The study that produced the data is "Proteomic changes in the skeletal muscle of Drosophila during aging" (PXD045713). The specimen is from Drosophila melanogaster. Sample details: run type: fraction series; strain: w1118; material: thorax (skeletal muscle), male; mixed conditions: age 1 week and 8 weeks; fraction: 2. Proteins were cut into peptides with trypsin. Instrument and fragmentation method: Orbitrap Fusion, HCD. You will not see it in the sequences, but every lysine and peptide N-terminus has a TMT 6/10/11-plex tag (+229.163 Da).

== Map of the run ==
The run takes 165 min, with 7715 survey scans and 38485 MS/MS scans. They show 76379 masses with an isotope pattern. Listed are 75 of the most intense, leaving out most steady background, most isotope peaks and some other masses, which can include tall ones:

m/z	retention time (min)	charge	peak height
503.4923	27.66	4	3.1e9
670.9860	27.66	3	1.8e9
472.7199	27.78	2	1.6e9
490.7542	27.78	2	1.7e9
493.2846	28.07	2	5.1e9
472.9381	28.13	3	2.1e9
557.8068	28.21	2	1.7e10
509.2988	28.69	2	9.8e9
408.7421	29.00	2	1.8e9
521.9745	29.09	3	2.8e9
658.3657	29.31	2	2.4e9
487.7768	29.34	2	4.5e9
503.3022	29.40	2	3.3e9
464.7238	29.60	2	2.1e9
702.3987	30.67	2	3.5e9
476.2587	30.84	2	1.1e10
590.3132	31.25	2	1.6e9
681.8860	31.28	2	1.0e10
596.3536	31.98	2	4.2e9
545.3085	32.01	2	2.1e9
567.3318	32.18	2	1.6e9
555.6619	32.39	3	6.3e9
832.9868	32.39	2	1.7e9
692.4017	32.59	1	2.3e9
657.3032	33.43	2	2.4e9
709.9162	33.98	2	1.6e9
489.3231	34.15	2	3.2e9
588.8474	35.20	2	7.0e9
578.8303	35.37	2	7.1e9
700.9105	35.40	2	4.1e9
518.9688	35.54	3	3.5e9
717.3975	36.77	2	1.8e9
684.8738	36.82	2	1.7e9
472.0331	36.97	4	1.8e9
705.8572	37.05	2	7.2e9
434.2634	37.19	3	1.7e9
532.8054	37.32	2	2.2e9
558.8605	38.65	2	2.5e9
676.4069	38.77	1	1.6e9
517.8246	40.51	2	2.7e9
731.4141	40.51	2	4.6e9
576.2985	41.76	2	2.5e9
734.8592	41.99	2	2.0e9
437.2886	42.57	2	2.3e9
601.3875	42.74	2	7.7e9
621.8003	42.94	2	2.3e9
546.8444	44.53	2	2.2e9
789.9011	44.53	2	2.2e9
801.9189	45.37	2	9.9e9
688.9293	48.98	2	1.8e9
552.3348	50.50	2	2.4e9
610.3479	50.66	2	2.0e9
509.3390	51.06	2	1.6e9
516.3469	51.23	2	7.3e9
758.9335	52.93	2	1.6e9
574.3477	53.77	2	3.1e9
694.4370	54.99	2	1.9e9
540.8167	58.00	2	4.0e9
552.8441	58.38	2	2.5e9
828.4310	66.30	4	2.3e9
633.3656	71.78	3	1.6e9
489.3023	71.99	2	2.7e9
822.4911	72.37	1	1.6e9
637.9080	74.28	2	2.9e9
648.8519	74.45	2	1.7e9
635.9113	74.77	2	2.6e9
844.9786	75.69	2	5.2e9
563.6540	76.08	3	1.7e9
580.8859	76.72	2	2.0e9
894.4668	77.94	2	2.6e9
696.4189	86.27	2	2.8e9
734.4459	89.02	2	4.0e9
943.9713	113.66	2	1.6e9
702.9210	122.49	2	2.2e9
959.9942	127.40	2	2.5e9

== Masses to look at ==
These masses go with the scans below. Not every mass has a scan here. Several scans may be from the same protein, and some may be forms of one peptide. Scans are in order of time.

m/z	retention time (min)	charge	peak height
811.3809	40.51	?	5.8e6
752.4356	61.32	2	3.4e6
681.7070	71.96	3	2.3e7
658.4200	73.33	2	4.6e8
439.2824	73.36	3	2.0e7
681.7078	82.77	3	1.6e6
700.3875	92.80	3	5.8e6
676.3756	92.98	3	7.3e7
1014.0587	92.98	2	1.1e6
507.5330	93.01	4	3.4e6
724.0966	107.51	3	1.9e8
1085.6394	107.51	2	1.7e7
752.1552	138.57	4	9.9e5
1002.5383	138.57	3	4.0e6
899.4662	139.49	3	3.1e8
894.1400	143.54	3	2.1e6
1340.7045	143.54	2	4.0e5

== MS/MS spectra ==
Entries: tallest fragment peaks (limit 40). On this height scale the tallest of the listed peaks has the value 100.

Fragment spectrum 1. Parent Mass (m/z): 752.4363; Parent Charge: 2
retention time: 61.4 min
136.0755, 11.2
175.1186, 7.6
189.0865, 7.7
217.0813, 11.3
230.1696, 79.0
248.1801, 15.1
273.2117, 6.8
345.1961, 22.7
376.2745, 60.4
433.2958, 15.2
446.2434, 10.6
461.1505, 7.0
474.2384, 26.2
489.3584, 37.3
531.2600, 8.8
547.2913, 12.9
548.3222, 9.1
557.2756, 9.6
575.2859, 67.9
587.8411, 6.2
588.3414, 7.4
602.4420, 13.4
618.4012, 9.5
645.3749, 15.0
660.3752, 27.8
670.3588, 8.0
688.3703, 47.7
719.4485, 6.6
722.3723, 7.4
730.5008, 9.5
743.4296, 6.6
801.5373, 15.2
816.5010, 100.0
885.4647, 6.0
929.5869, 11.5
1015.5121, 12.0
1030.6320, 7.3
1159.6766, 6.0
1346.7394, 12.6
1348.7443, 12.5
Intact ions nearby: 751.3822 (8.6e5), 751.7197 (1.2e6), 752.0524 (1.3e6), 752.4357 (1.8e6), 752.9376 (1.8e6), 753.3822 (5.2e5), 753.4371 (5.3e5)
Interpretation: DETIPTELK (99%)
Source protein: IP21950p (CG3690-RA, B6IDU4)
Ion assignments: 230.1696 = whole tag | 345.1961 = b1 | 376.2745 = y1 | 446.2434 = a2 | 474.2384 = b2 | 489.3584 = y2 | 547.2913 = a3 | 557.2756 = b3-H2O | 575.2859 = b3 | 618.4012 = y3 | 660.3752 = a4 | 670.3588 = b4-H2O | 688.3703 = b4 | 719.4485 = y4 | 743.4296 = precursor-H2O(2+) | 816.5010 = y5 | 929.5869 = y6 | 1015.5121 = b7 | 1030.6320 = y7 | 1159.6766 = y8

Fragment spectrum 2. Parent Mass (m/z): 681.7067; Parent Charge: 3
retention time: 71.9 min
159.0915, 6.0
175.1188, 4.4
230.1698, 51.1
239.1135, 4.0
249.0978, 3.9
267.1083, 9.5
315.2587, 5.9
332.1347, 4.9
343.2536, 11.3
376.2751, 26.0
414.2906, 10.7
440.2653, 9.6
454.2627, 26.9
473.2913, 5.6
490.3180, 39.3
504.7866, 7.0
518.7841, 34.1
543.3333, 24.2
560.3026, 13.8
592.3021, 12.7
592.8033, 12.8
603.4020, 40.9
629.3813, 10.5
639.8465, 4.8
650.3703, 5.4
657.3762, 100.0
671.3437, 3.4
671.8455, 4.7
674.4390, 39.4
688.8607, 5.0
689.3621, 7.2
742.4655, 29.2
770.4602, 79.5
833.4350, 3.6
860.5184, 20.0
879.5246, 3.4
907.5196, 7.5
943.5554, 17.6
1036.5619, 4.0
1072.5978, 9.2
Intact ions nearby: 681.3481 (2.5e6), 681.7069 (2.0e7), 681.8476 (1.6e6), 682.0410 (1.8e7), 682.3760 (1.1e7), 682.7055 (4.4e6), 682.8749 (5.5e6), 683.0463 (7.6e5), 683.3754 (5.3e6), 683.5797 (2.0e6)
Interpretation: LAENIHEM[Oxidation]WALNK (99%)
Source protein: Ryanodine receptor (RyR, Q24498)
Ion assignments: 159.0915 = Imm-W | 230.1698 = whole tag | 239.1135 = HE-CO internal | 249.0978 = HE-H2O internal | 267.1083 = HE internal | 315.2587 = a1 | 343.2536 = b1 | 376.2751 = y1 | 414.2906 = b2 | 454.2627 = b6(2+) | 473.2913 = y2-NH3 | 490.3180 = y2 | 518.7841 = b7(2+) | 543.3333 = b3 | 592.3021 = b8(2+) | 592.8033 = b8(2+) M+1 | 603.4020 = y3 | 629.3813 = a4 | 657.3762 = b4 | 674.4390 = y4 | 742.4655 = a5 | 770.4602 = b5 | 860.5184 = y5 | 879.5246 = a6 | 907.5196 = b6 | 943.5554 = y6-CH4SO | 1036.5619 = b7 | 1072.5978 = y7-CH4SO

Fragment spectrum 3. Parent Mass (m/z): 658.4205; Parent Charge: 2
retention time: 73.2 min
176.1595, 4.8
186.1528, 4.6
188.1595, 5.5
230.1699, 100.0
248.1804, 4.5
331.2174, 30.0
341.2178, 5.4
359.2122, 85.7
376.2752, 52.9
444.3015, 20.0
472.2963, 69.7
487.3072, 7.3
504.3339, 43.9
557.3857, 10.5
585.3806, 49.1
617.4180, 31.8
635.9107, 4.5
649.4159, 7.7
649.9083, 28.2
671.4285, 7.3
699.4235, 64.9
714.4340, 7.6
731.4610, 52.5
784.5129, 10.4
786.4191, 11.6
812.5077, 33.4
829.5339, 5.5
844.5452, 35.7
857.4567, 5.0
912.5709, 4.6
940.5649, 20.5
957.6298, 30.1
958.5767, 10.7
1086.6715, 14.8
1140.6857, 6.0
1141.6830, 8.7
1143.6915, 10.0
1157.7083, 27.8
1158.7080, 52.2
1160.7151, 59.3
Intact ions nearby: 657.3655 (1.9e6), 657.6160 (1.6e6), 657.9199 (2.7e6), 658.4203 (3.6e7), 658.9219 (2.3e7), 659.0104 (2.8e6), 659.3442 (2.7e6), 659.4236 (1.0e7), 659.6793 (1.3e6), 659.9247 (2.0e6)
Interpretation: ELLNLQK (99%)
Source protein: Ryanodine receptor (RyR, Q24498)
Ion assignments: 230.1699 = whole tag | 331.2174 = a1 | 341.2178 = LLN internal | 359.2122 = b1 | 376.2752 = y1 | 444.3015 = a2 | 472.2963 = b2 | 487.3072 = y2-NH3 | 504.3339 = y2 | 557.3857 = a3 | 585.3806 = b3 | 617.4180 = y3 | 649.4159 = precursor-H2O(2+) | 649.9083 = precursor-NH3(2+) | 671.4285 = a4 | 699.4235 = b4 | 714.4340 = y4-NH3 | 731.4610 = y4 | 784.5129 = a5 | 812.5077 = b5 | 844.5452 = y5 | 912.5709 = a6 | 940.5649 = b6 | 957.6298 = y6

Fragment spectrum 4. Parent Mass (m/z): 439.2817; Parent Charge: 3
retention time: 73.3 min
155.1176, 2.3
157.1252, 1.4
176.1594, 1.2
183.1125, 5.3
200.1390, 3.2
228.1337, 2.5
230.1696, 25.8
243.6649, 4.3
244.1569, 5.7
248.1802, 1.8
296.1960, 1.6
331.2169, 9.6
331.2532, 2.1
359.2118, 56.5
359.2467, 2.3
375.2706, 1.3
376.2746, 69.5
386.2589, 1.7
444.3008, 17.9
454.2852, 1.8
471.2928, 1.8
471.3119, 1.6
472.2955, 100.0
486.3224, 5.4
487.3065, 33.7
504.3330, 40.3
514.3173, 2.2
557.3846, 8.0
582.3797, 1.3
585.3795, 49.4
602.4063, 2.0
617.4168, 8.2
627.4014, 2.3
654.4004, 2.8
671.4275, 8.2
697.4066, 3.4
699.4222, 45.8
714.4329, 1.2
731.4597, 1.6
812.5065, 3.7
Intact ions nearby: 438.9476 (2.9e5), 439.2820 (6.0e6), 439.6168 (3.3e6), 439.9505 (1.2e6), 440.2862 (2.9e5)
Same neutral mass as scan 3, at another charge and at about the same time. The peaks in common include scan 3's b2, b3, b4, b5, y1, y2, y3 and y4.
Interpretation: ELLNLQK (99%)
Source protein: Ryanodine receptor (RyR, Q24498)
Ion assignments: 200.1390 = LN-CO internal | 228.1337 = LN internal | 230.1696 = whole tag | 244.1569 = y2-NH3(2+) | 331.2169 = a1 | 359.2118 = b1 | 359.2467 = y1-NH3 | 376.2746 = y1 | 444.3008 = a2 | 454.2852 = b2-H2O | 472.2955 = b2 | 486.3224 = y2-H2O | 487.3065 = y2-NH3 | 504.3330 = y2 | 557.3846 = a3 | 585.3795 = b3 | 617.4168 = y3 | 671.4275 = a4 | 699.4222 = b4 | 714.4329 = y4-NH3 | 731.4597 = y4 | 812.5065 = b5

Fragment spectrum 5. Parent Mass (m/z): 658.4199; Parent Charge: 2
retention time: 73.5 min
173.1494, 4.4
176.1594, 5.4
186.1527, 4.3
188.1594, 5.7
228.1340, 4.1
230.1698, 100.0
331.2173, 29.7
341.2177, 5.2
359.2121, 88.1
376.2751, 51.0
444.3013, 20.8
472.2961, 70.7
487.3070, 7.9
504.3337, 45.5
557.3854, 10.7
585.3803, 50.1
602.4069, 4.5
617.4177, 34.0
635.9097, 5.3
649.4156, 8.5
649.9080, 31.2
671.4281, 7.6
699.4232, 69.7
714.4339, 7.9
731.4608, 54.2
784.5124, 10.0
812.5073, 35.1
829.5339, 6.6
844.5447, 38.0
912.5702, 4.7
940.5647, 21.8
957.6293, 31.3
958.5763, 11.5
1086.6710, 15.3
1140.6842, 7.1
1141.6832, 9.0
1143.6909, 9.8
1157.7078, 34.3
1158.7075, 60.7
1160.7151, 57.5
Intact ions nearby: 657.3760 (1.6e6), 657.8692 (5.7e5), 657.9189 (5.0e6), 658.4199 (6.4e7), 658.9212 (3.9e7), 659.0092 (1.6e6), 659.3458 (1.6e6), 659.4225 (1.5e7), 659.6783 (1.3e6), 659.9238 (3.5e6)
The same precursor as scan 3 and at about the same time. Shared peaks include scan 3's b5, b6, y1, y2, y3, y4, y5 and y6.
Interpretation: ELLNLQK (99%)
Source protein: Ryanodine receptor (RyR, Q24498)
Ion assignments: 228.1340 = LN internal | 230.1698 = whole tag | 331.2173 = a1 | 341.2177 = LLN internal | 359.2121 = b1 | 376.2751 = y1 | 444.3013 = a2 | 472.2961 = b2 | 487.3070 = y2-NH3 | 504.3337 = y2 | 557.3854 = a3 | 585.3803 = b3 | 617.4177 = y3 | 649.4156 = precursor-H2O(2+) | 649.9080 = precursor-NH3(2+) | 671.4281 = a4 | 699.4232 = b4 | 714.4339 = y4-NH3 | 731.4608 = y4 | 784.5124 = a5 | 812.5073 = b5 | 844.5447 = y5 | 912.5702 = a6 | 940.5647 = b6 | 957.6293 = y6

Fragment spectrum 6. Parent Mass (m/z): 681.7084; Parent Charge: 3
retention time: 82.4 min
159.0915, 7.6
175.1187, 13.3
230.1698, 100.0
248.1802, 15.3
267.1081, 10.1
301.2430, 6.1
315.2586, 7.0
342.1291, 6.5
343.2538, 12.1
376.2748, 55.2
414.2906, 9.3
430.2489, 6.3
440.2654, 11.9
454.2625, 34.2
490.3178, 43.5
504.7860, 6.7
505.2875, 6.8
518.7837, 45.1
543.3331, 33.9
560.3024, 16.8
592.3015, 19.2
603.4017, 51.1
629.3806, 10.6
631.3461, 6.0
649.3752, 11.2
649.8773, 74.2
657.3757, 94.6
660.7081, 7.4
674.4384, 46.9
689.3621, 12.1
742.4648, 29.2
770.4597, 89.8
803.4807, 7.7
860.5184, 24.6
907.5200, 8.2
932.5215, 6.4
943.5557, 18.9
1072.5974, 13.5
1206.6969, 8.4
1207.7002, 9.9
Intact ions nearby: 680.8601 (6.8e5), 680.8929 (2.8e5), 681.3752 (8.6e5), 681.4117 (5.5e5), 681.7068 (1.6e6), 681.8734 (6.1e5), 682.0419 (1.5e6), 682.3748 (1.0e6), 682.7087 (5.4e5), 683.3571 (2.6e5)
Same precursor as scan 2, but 10 min later. Recurring here: that scan's b6(2+), b7(2+), b8(2+), y1, y2, y3, y4 and y5.
Interpretation: LAENIHEM[Oxidation]WALNK (99%)
Source protein: Ryanodine receptor (RyR, Q24498)
Ion assignments: 159.0915 = Imm-W | 230.1698 = whole tag | 267.1081 = HE internal | 315.2586 = a1 | 343.2538 = b1 | 376.2748 = y1 | 414.2906 = b2 | 454.2625 = b6(2+) | 490.3178 = y2 | 518.7837 = b7(2+) | 543.3331 = b3 | 592.3015 = b8(2+) | 603.4017 = y3 | 629.3806 = a4 | 657.3757 = b4 | 674.4384 = y4 | 742.4648 = a5 | 770.4597 = b5 | 860.5184 = y5 | 907.5200 = b6 | 943.5557 = y6-CH4SO | 1072.5974 = y7-CH4SO

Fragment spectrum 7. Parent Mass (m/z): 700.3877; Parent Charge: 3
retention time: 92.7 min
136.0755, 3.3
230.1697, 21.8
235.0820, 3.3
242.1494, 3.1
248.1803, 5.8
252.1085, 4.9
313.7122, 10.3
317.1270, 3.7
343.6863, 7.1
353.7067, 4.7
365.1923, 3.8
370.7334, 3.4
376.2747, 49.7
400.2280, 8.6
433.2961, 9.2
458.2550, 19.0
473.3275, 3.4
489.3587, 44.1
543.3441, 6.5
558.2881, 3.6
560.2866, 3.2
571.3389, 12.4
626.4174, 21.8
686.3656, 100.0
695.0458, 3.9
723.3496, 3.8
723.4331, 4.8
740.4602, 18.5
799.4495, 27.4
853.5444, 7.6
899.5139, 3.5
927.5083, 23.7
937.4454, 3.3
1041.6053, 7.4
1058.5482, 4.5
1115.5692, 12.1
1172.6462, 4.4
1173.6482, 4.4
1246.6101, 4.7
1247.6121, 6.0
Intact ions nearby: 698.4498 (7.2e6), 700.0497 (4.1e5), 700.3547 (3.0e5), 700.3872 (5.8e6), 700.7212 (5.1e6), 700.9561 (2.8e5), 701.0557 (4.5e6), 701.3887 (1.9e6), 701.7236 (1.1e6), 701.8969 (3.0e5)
Interpretation: GGNIDIQMGMLNHLK (99%)
Source protein: Ryanodine receptor (RyR, Q24498)
Ion assignments: 230.1697 = whole tag | 242.1494 = IQ internal | 252.1085 = NH internal | 313.7122 = y3(2+) | 317.1270 = QMG internal | 365.1923 = LNH internal | 370.7334 = y4(2+) | 376.2747 = y1 | 458.2550 = b3 | 489.3587 = y2 | 543.3441 = a4 | 571.3389 = b4 | 626.4174 = y3 | 686.3656 = b5 | 723.4331 = y4-NH3 | 740.4602 = y4 | 799.4495 = b6 | 853.5444 = y5 | 899.5139 = a7 | 927.5083 = b7 | 1041.6053 = y7 | 1058.5482 = b8 | 1115.5692 = b9 | 1172.6462 = y8 | 1173.6482 = y8 M+1 | 1246.6101 = b10 | 1247.6121 = b10 M+1

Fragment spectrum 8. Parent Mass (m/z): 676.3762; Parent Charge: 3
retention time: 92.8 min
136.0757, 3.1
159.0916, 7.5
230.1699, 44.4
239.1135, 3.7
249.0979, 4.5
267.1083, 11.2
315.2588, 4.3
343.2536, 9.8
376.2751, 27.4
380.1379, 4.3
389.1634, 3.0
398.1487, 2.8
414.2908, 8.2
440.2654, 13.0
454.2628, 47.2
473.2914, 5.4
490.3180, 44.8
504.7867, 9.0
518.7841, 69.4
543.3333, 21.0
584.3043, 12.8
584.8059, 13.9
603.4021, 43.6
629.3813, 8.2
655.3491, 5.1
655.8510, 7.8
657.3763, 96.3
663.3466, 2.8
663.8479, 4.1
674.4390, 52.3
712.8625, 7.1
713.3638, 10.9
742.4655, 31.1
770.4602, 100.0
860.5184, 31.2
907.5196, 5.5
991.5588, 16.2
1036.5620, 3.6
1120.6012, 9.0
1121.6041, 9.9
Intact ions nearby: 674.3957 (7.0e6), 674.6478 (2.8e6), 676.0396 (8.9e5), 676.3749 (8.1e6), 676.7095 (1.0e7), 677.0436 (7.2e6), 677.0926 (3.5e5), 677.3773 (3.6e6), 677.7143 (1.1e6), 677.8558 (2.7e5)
Against scan 2, this peptide measures about 15.99 Da lighter. The peaks in common include scan 2's b6(2+), b7, b7(2+), y1, y2, y3, y4 and y5. Moved by the same mass, divided by the ion's charge: that scan's b8(2+) to 584.3043.
Interpretation: LAENIHEMWALNK (99%)
Source protein: Ryanodine receptor (RyR, Q24498)
Ion assignments: 159.0916 = Imm-W | 230.1699 = whole tag | 239.1135 = HE-CO internal | 249.0979 = HE-H2O internal | 267.1083 = HE internal | 315.2588 = a1 | 343.2536 = b1 | 376.2751 = y1 | 380.1379 = HEM-H2O internal | 389.1634 = MWA internal | 398.1487 = HEM internal | 414.2908 = b2 | 454.2628 = b6(2+) | 473.2914 = y2-NH3 | 490.3180 = y2 | 518.7841 = b7(2+) | 543.3333 = b3 | 584.3043 = b8(2+) | 584.8059 = b8(2+) M+1 | 603.4021 = y3 | 629.3813 = a4 | 657.3763 = b4 | 674.4390 = y4 | 712.8625 = b10(2+) | 713.3638 = b10(2+) M+1 | 742.4655 = a5 | 770.4602 = b5 | 860.5184 = y5 | 907.5196 = b6 | 991.5588 = y6 | 1036.5620 = b7 | 1120.6012 = y7 | 1121.6041 = y7 M+1

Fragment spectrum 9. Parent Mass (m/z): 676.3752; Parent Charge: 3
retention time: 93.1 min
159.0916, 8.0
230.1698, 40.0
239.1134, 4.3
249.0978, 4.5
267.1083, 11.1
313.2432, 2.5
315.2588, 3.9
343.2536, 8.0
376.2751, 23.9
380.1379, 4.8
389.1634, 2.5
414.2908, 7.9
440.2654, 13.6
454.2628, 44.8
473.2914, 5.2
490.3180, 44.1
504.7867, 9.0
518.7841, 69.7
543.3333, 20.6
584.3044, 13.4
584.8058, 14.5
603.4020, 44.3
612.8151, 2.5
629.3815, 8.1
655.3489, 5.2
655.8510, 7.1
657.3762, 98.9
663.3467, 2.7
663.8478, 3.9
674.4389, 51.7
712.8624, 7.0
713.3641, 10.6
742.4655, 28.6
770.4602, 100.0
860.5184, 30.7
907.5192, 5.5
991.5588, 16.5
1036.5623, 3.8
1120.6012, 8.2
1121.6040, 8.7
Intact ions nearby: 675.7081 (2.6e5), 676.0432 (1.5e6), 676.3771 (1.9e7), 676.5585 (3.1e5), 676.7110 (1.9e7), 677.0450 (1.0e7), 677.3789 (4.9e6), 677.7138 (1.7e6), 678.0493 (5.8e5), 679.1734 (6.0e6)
Same precursor as scan 8 and at about the same time. Recurring here: that scan's b10(2+), y1, y2, y3, y4, y5, y6 and y7.
Interpretation: LAENIHEMWALNK (99%)
Source protein: Ryanodine receptor (RyR, Q24498)
Ion assignments: 159.0916 = Imm-W | 230.1698 = whole tag | 239.1134 = HE-CO internal | 249.0978 = HE-H2O internal | 267.1083 = HE internal | 315.2588 = a1 | 343.2536 = b1 | 376.2751 = y1 | 389.1634 = MWA internal | 414.2908 = b2 | 454.2628 = b6(2+) | 473.2914 = y2-NH3 | 490.3180 = y2 | 518.7841 = b7(2+) | 543.3333 = b3 | 584.3044 = b8(2+) | 584.8058 = b8(2+) M+1 | 603.4020 = y3 | 629.3815 = a4 | 657.3762 = b4 | 674.4389 = y4 | 712.8624 = b10(2+) | 713.3641 = b10(2+) M+1 | 742.4655 = a5 | 770.4602 = b5 | 860.5184 = y5 | 907.5192 = b6 | 991.5588 = y6 | 1036.5623 = b7 | 1120.6012 = y7 | 1121.6040 = y7 M+1

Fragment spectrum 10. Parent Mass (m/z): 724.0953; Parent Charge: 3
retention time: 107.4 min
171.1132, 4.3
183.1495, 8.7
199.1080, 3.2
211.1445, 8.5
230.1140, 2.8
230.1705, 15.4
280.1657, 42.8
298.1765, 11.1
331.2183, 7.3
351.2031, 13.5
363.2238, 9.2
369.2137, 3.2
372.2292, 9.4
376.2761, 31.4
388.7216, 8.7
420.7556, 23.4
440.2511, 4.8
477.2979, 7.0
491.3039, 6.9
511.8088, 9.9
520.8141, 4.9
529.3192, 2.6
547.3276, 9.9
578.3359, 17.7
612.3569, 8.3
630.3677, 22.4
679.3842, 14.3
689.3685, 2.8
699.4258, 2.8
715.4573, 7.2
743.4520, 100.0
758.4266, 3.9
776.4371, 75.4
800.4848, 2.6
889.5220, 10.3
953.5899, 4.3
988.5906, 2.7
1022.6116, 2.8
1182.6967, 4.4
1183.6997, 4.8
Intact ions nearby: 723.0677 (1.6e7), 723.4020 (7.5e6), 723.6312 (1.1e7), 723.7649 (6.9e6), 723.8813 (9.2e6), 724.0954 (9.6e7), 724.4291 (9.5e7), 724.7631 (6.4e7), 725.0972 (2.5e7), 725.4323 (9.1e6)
Interpretation: TPTTLPLSAAVLPTSDK (99%)
Source protein: Ryanodine receptor (RyR, Q24498)
Ion assignments: 171.1132 = AV internal | 183.1495 = LP-CO internal | 199.1080 = PT internal | 211.1445 = LP internal | 230.1140 = SAA internal | 230.1705 = whole tag | 280.1657 = PLS-H2O internal | 298.1765 = PLS internal | 331.2183 = b1 | 369.2137 = PLSA internal | 376.2761 = y1 | 388.7216 = y5(2+) | 440.2511 = PLSAA internal | 491.3039 = y2 | 529.3192 = b3 | 578.3359 = y3 | 612.3569 = b4-H2O | 630.3677 = b4 | 679.3842 = y4 | 715.4573 = a5 | 743.4520 = b5 | 758.4266 = y5-H2O | 776.4371 = y5 | 889.5220 = y6 | 953.5899 = b7 | 988.5906 = y7 | 1022.6116 = b8-H2O | 1182.6967 = b10 | 1183.6997 = b10 M+1

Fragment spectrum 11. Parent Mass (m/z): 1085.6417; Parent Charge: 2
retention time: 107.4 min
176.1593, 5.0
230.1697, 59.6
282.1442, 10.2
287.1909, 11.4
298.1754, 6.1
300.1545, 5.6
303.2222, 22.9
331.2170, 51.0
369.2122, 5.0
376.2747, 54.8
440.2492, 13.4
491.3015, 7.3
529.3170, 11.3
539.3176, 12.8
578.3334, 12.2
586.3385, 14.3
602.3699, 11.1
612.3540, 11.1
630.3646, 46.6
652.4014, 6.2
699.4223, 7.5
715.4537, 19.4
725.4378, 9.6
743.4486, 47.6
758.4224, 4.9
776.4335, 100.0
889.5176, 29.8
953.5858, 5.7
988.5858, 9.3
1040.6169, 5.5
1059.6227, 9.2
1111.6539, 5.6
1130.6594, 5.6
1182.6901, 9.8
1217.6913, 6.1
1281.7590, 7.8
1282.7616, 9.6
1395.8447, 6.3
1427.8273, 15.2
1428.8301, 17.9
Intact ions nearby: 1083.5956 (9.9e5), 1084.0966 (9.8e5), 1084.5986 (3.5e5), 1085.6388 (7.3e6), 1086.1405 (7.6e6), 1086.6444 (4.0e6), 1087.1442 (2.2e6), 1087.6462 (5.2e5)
Same neutral mass as scan 10, in a different charge state and at about the same time. The peaks in common include scan 10's b7, b10, y1, y2, y3, y5, y6 and y7.
Interpretation: TPTTLPLSAAVLPTSDK (99%)
Source protein: Ryanodine receptor (RyR, Q24498)
Ion assignments: 230.1697 = whole tag | 282.1442 = PTT-H2O internal | 298.1754 = PLS internal | 300.1545 = PTT internal | 303.2222 = a1 | 331.2170 = b1 | 369.2122 = PLSA internal | 376.2747 = y1 | 440.2492 = PLSAA internal | 491.3015 = y2 | 529.3170 = b3 | 539.3176 = PLSAAV internal | 578.3334 = y3 | 602.3699 = a4 | 612.3540 = b4-H2O | 630.3646 = b4 | 715.4537 = a5 | 725.4378 = b5-H2O | 743.4486 = b5 | 758.4224 = y5-H2O | 776.4335 = y5 | 889.5176 = y6 | 953.5858 = b7 | 988.5858 = y7 | 1040.6169 = b8 | 1059.6227 = y8 | 1111.6539 = b9 | 1130.6594 = y9 | 1182.6901 = b10 | 1217.6913 = y10 | 1281.7590 = b11 | 1282.7616 = b11 M+1 | 1427.8273 = y12 | 1428.8301 = y12 M+1

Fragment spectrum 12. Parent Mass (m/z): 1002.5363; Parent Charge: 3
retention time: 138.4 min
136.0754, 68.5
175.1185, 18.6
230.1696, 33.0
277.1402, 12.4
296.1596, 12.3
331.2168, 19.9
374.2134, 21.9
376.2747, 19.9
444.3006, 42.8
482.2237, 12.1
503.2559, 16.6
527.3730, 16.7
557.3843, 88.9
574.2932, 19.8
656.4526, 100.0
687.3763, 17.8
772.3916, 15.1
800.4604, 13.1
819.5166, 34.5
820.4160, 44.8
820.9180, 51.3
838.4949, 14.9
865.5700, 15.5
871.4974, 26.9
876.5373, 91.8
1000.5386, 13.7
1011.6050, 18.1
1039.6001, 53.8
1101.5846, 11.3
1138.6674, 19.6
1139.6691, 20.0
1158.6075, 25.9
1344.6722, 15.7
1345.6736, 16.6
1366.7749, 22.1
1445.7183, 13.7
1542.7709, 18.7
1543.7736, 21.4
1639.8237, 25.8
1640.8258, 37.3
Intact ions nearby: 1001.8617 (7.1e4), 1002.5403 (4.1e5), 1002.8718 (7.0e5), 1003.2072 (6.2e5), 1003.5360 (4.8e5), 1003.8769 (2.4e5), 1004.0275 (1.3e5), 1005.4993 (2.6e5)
Interpretation: TLLVYGYVLDPPTGEGTEALLAEAQR (99%)
Source protein: Ryanodine receptor (RyR, Q24498)
Ion assignments: 136.0754 = Imm-Y | 175.1185 = y1 | 230.1696 = whole tag | 296.1596 = PPT internal | 331.2168 = b1 | 374.2134 = y3 | 444.3006 = b2 | 482.2237 = PPTGE internal | 503.2559 = y4 | 557.3843 = b3 | 574.2932 = y5 | 656.4526 = b4 | 687.3763 = y6 | 800.4604 = y7 | 819.5166 = b5 | 820.4160 = y16(2+) | 820.9180 = y16(2+) M+1 | 871.4974 = y8 | 876.5373 = b6 | 1000.5386 = y9 | 1011.6050 = a7 | 1039.6001 = b7 | 1101.5846 = y10 | 1138.6674 = b8 | 1139.6691 = b8 M+1 | 1158.6075 = y11 | 1344.6722 = y13 | 1345.6736 = y13 M+1 | 1366.7749 = b10 | 1445.7183 = y14 | 1542.7709 = y15 | 1543.7736 = y15 M+1 | 1639.8237 = y16 | 1640.8258 = y16 M+1

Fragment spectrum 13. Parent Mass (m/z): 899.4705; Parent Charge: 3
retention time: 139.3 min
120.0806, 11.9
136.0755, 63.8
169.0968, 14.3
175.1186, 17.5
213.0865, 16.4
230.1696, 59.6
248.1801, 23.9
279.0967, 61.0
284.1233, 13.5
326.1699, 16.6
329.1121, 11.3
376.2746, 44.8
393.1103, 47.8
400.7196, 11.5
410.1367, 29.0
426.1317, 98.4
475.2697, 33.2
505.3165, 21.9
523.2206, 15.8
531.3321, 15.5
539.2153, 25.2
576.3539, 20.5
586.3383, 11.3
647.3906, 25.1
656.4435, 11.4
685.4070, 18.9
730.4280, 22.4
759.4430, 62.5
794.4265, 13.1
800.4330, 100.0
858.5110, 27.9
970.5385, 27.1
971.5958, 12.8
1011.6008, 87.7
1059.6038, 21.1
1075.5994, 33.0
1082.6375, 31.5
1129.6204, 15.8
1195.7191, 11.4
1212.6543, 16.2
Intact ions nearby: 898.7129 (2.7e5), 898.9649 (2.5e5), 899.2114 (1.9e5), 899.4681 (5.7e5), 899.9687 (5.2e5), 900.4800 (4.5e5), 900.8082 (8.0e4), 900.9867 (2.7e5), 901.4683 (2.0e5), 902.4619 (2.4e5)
Interpretation: GSTPLDVAYSSLM[Oxidation]ENTELALALR (90%)
Source protein: Ryanodine receptor (RyR, Q24498)
Ion assignments: 136.0755 = Imm-Y | 175.1186 = y1 | 230.1696 = whole tag | 326.1699 = PLD internal | 475.2697 = b3 | 656.4435 = y6 | 685.4070 = b5 | 800.4330 = b6 | 970.5385 = b8 | 1129.6204 = y10 | 1212.6543 = y11-CH4SO

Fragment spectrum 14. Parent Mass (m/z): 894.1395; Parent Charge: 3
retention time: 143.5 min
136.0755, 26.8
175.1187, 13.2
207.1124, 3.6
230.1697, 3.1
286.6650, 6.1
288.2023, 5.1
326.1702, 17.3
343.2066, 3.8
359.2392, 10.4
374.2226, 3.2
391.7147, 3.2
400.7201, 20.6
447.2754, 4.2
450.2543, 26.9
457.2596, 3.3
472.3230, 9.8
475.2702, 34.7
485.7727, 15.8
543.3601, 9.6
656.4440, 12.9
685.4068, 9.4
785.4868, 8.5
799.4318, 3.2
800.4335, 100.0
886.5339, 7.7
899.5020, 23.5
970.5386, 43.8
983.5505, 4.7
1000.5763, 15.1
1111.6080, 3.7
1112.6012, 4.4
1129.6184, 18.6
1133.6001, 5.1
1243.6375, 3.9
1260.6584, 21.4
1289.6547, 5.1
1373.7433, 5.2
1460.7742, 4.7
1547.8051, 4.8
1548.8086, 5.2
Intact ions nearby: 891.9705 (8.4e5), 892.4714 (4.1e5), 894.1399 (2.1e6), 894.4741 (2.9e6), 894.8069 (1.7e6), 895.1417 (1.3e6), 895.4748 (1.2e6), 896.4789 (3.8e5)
Against scan 13, the neutral mass is about 15.99 Da lighter. Recurring here: that scan's b3, b5, b6, b8, y1, y6 and y10.
Interpretation: GSTPLDVAYSSLMENTELALALR (99%)
Source protein: Ryanodine receptor (RyR, Q24498)
Ion assignments: 136.0755 = Imm-Y | 175.1187 = y1 | 230.1697 = whole tag | 288.2023 = y2 | 326.1702 = PLD internal | 359.2392 = y3 | 374.2226 = b2 | 447.2754 = a3 | 457.2596 = b3-H2O | 472.3230 = y4 | 475.2702 = b3 | 543.3601 = y5 | 656.4440 = y6 | 685.4068 = b5 | 785.4868 = y7 | 800.4335 = b6 | 886.5339 = y8 | 899.5020 = b7 | 970.5386 = b8 | 983.5505 = y9-NH3 | 1000.5763 = y9 | 1111.6080 = y10-H2O | 1112.6012 = y10-NH3 | 1129.6184 = y10 | 1133.6001 = b9 | 1243.6375 = y11-NH3 | 1260.6584 = y11 | 1289.6547 = b11-H2O | 1373.7433 = y12 | 1460.7742 = y13 | 1547.8051 = y14 | 1548.8086 = y14 M+1

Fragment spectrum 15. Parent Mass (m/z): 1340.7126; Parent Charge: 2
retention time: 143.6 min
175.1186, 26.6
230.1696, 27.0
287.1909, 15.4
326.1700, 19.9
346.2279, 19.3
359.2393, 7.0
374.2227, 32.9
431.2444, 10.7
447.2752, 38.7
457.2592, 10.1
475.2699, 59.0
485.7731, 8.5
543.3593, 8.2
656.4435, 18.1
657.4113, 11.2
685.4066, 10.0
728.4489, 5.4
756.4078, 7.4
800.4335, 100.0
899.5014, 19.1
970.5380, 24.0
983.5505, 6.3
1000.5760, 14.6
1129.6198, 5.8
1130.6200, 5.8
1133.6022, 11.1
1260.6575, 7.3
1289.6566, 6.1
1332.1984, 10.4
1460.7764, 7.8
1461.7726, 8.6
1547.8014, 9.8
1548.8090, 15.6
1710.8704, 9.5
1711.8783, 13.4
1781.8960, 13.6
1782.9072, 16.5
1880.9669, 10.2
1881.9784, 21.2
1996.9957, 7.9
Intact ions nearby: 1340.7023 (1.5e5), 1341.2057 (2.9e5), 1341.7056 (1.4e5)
The same neutral mass as scan 14, at another charge and at about the same time. Recurring here: that scan's y3, y5, y6, y9, y10, y11, y13 and y14.
Interpretation: GSTPLDVAYSSLMENTELALALR (90%)
Source protein: Ryanodine receptor (RyR, Q24498)
Ion assignments: 175.1186 = y1 | 230.1696 = whole tag | 287.1909 = b1 | 326.1700 = PLD internal | 346.2279 = a2 | 359.2393 = y3 | 374.2227 = b2 | 447.2752 = a3 | 457.2592 = b3-H2O | 475.2699 = b3 | 543.3593 = y5 | 656.4435 = y6 | 657.4113 = a5 | 685.4066 = b5 | 800.4335 = b6 | 899.5014 = b7 | 970.5380 = b8 | 983.5505 = y9-NH3 | 1000.5760 = y9 | 1129.6198 = y10 | 1130.6200 = y10 M+1 | 1133.6022 = b9 | 1260.6575 = y11 | 1289.6566 = b11-H2O | 1332.1984 = precursor-NH3(2+) | 1460.7764 = y13 | 1461.7726 = y13 M+1 | 1547.8014 = y14 | 1548.8090 = y14 M+1 | 1710.8704 = y15 | 1711.8783 = y15 M+1 | 1781.8960 = y16 | 1782.9072 = y16 M+1 | 1880.9669 = y17 | 1881.9784 = y17 M+1

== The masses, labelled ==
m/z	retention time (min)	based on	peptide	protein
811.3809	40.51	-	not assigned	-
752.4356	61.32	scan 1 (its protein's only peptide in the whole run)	DETIPTELK	IP21950p (B6IDU4) (rests on one peptide)
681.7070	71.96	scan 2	LAENIHEM[Oxidation]WALNK	RyR
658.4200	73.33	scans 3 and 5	ELLNLQK	RyR
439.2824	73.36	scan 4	ELLNLQK	RyR
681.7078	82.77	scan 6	LAENIHEM[Oxidation]WALNK	RyR
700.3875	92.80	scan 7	GGNIDIQMGMLNHLK	RyR
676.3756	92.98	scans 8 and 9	LAENIHEMWALNK	RyR
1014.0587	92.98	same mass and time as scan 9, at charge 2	LAENIHEMWALNK	RyR
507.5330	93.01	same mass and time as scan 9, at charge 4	LAENIHEMWALNK	RyR
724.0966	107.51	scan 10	TPTTLPLSAAVLPTSDK	RyR
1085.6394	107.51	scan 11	TPTTLPLSAAVLPTSDK	RyR
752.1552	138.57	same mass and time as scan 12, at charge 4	TLLVYGYVLDPPTGEGTEALLAEAQR	RyR
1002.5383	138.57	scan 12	TLLVYGYVLDPPTGEGTEALLAEAQR	RyR
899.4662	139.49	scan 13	GSTPLDVAYSSLM[Oxidation]ENTELALALR	RyR
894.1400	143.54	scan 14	GSTPLDVAYSSLMENTELALALR	RyR
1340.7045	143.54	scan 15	GSTPLDVAYSSLMENTELALALR	RyR

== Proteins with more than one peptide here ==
- Scans 2, 3, 4, 5, 6, 7, 8, 9, 10, 11, 12, 13, 14 and 15: 6 peptides of Ryanodine receptor (RyR, Q24498). These scans cover residues 877-889, 1047-1072, 1671-1687, 2357-2379, 3943-3957 and 4145-4151 of its 5127 residues.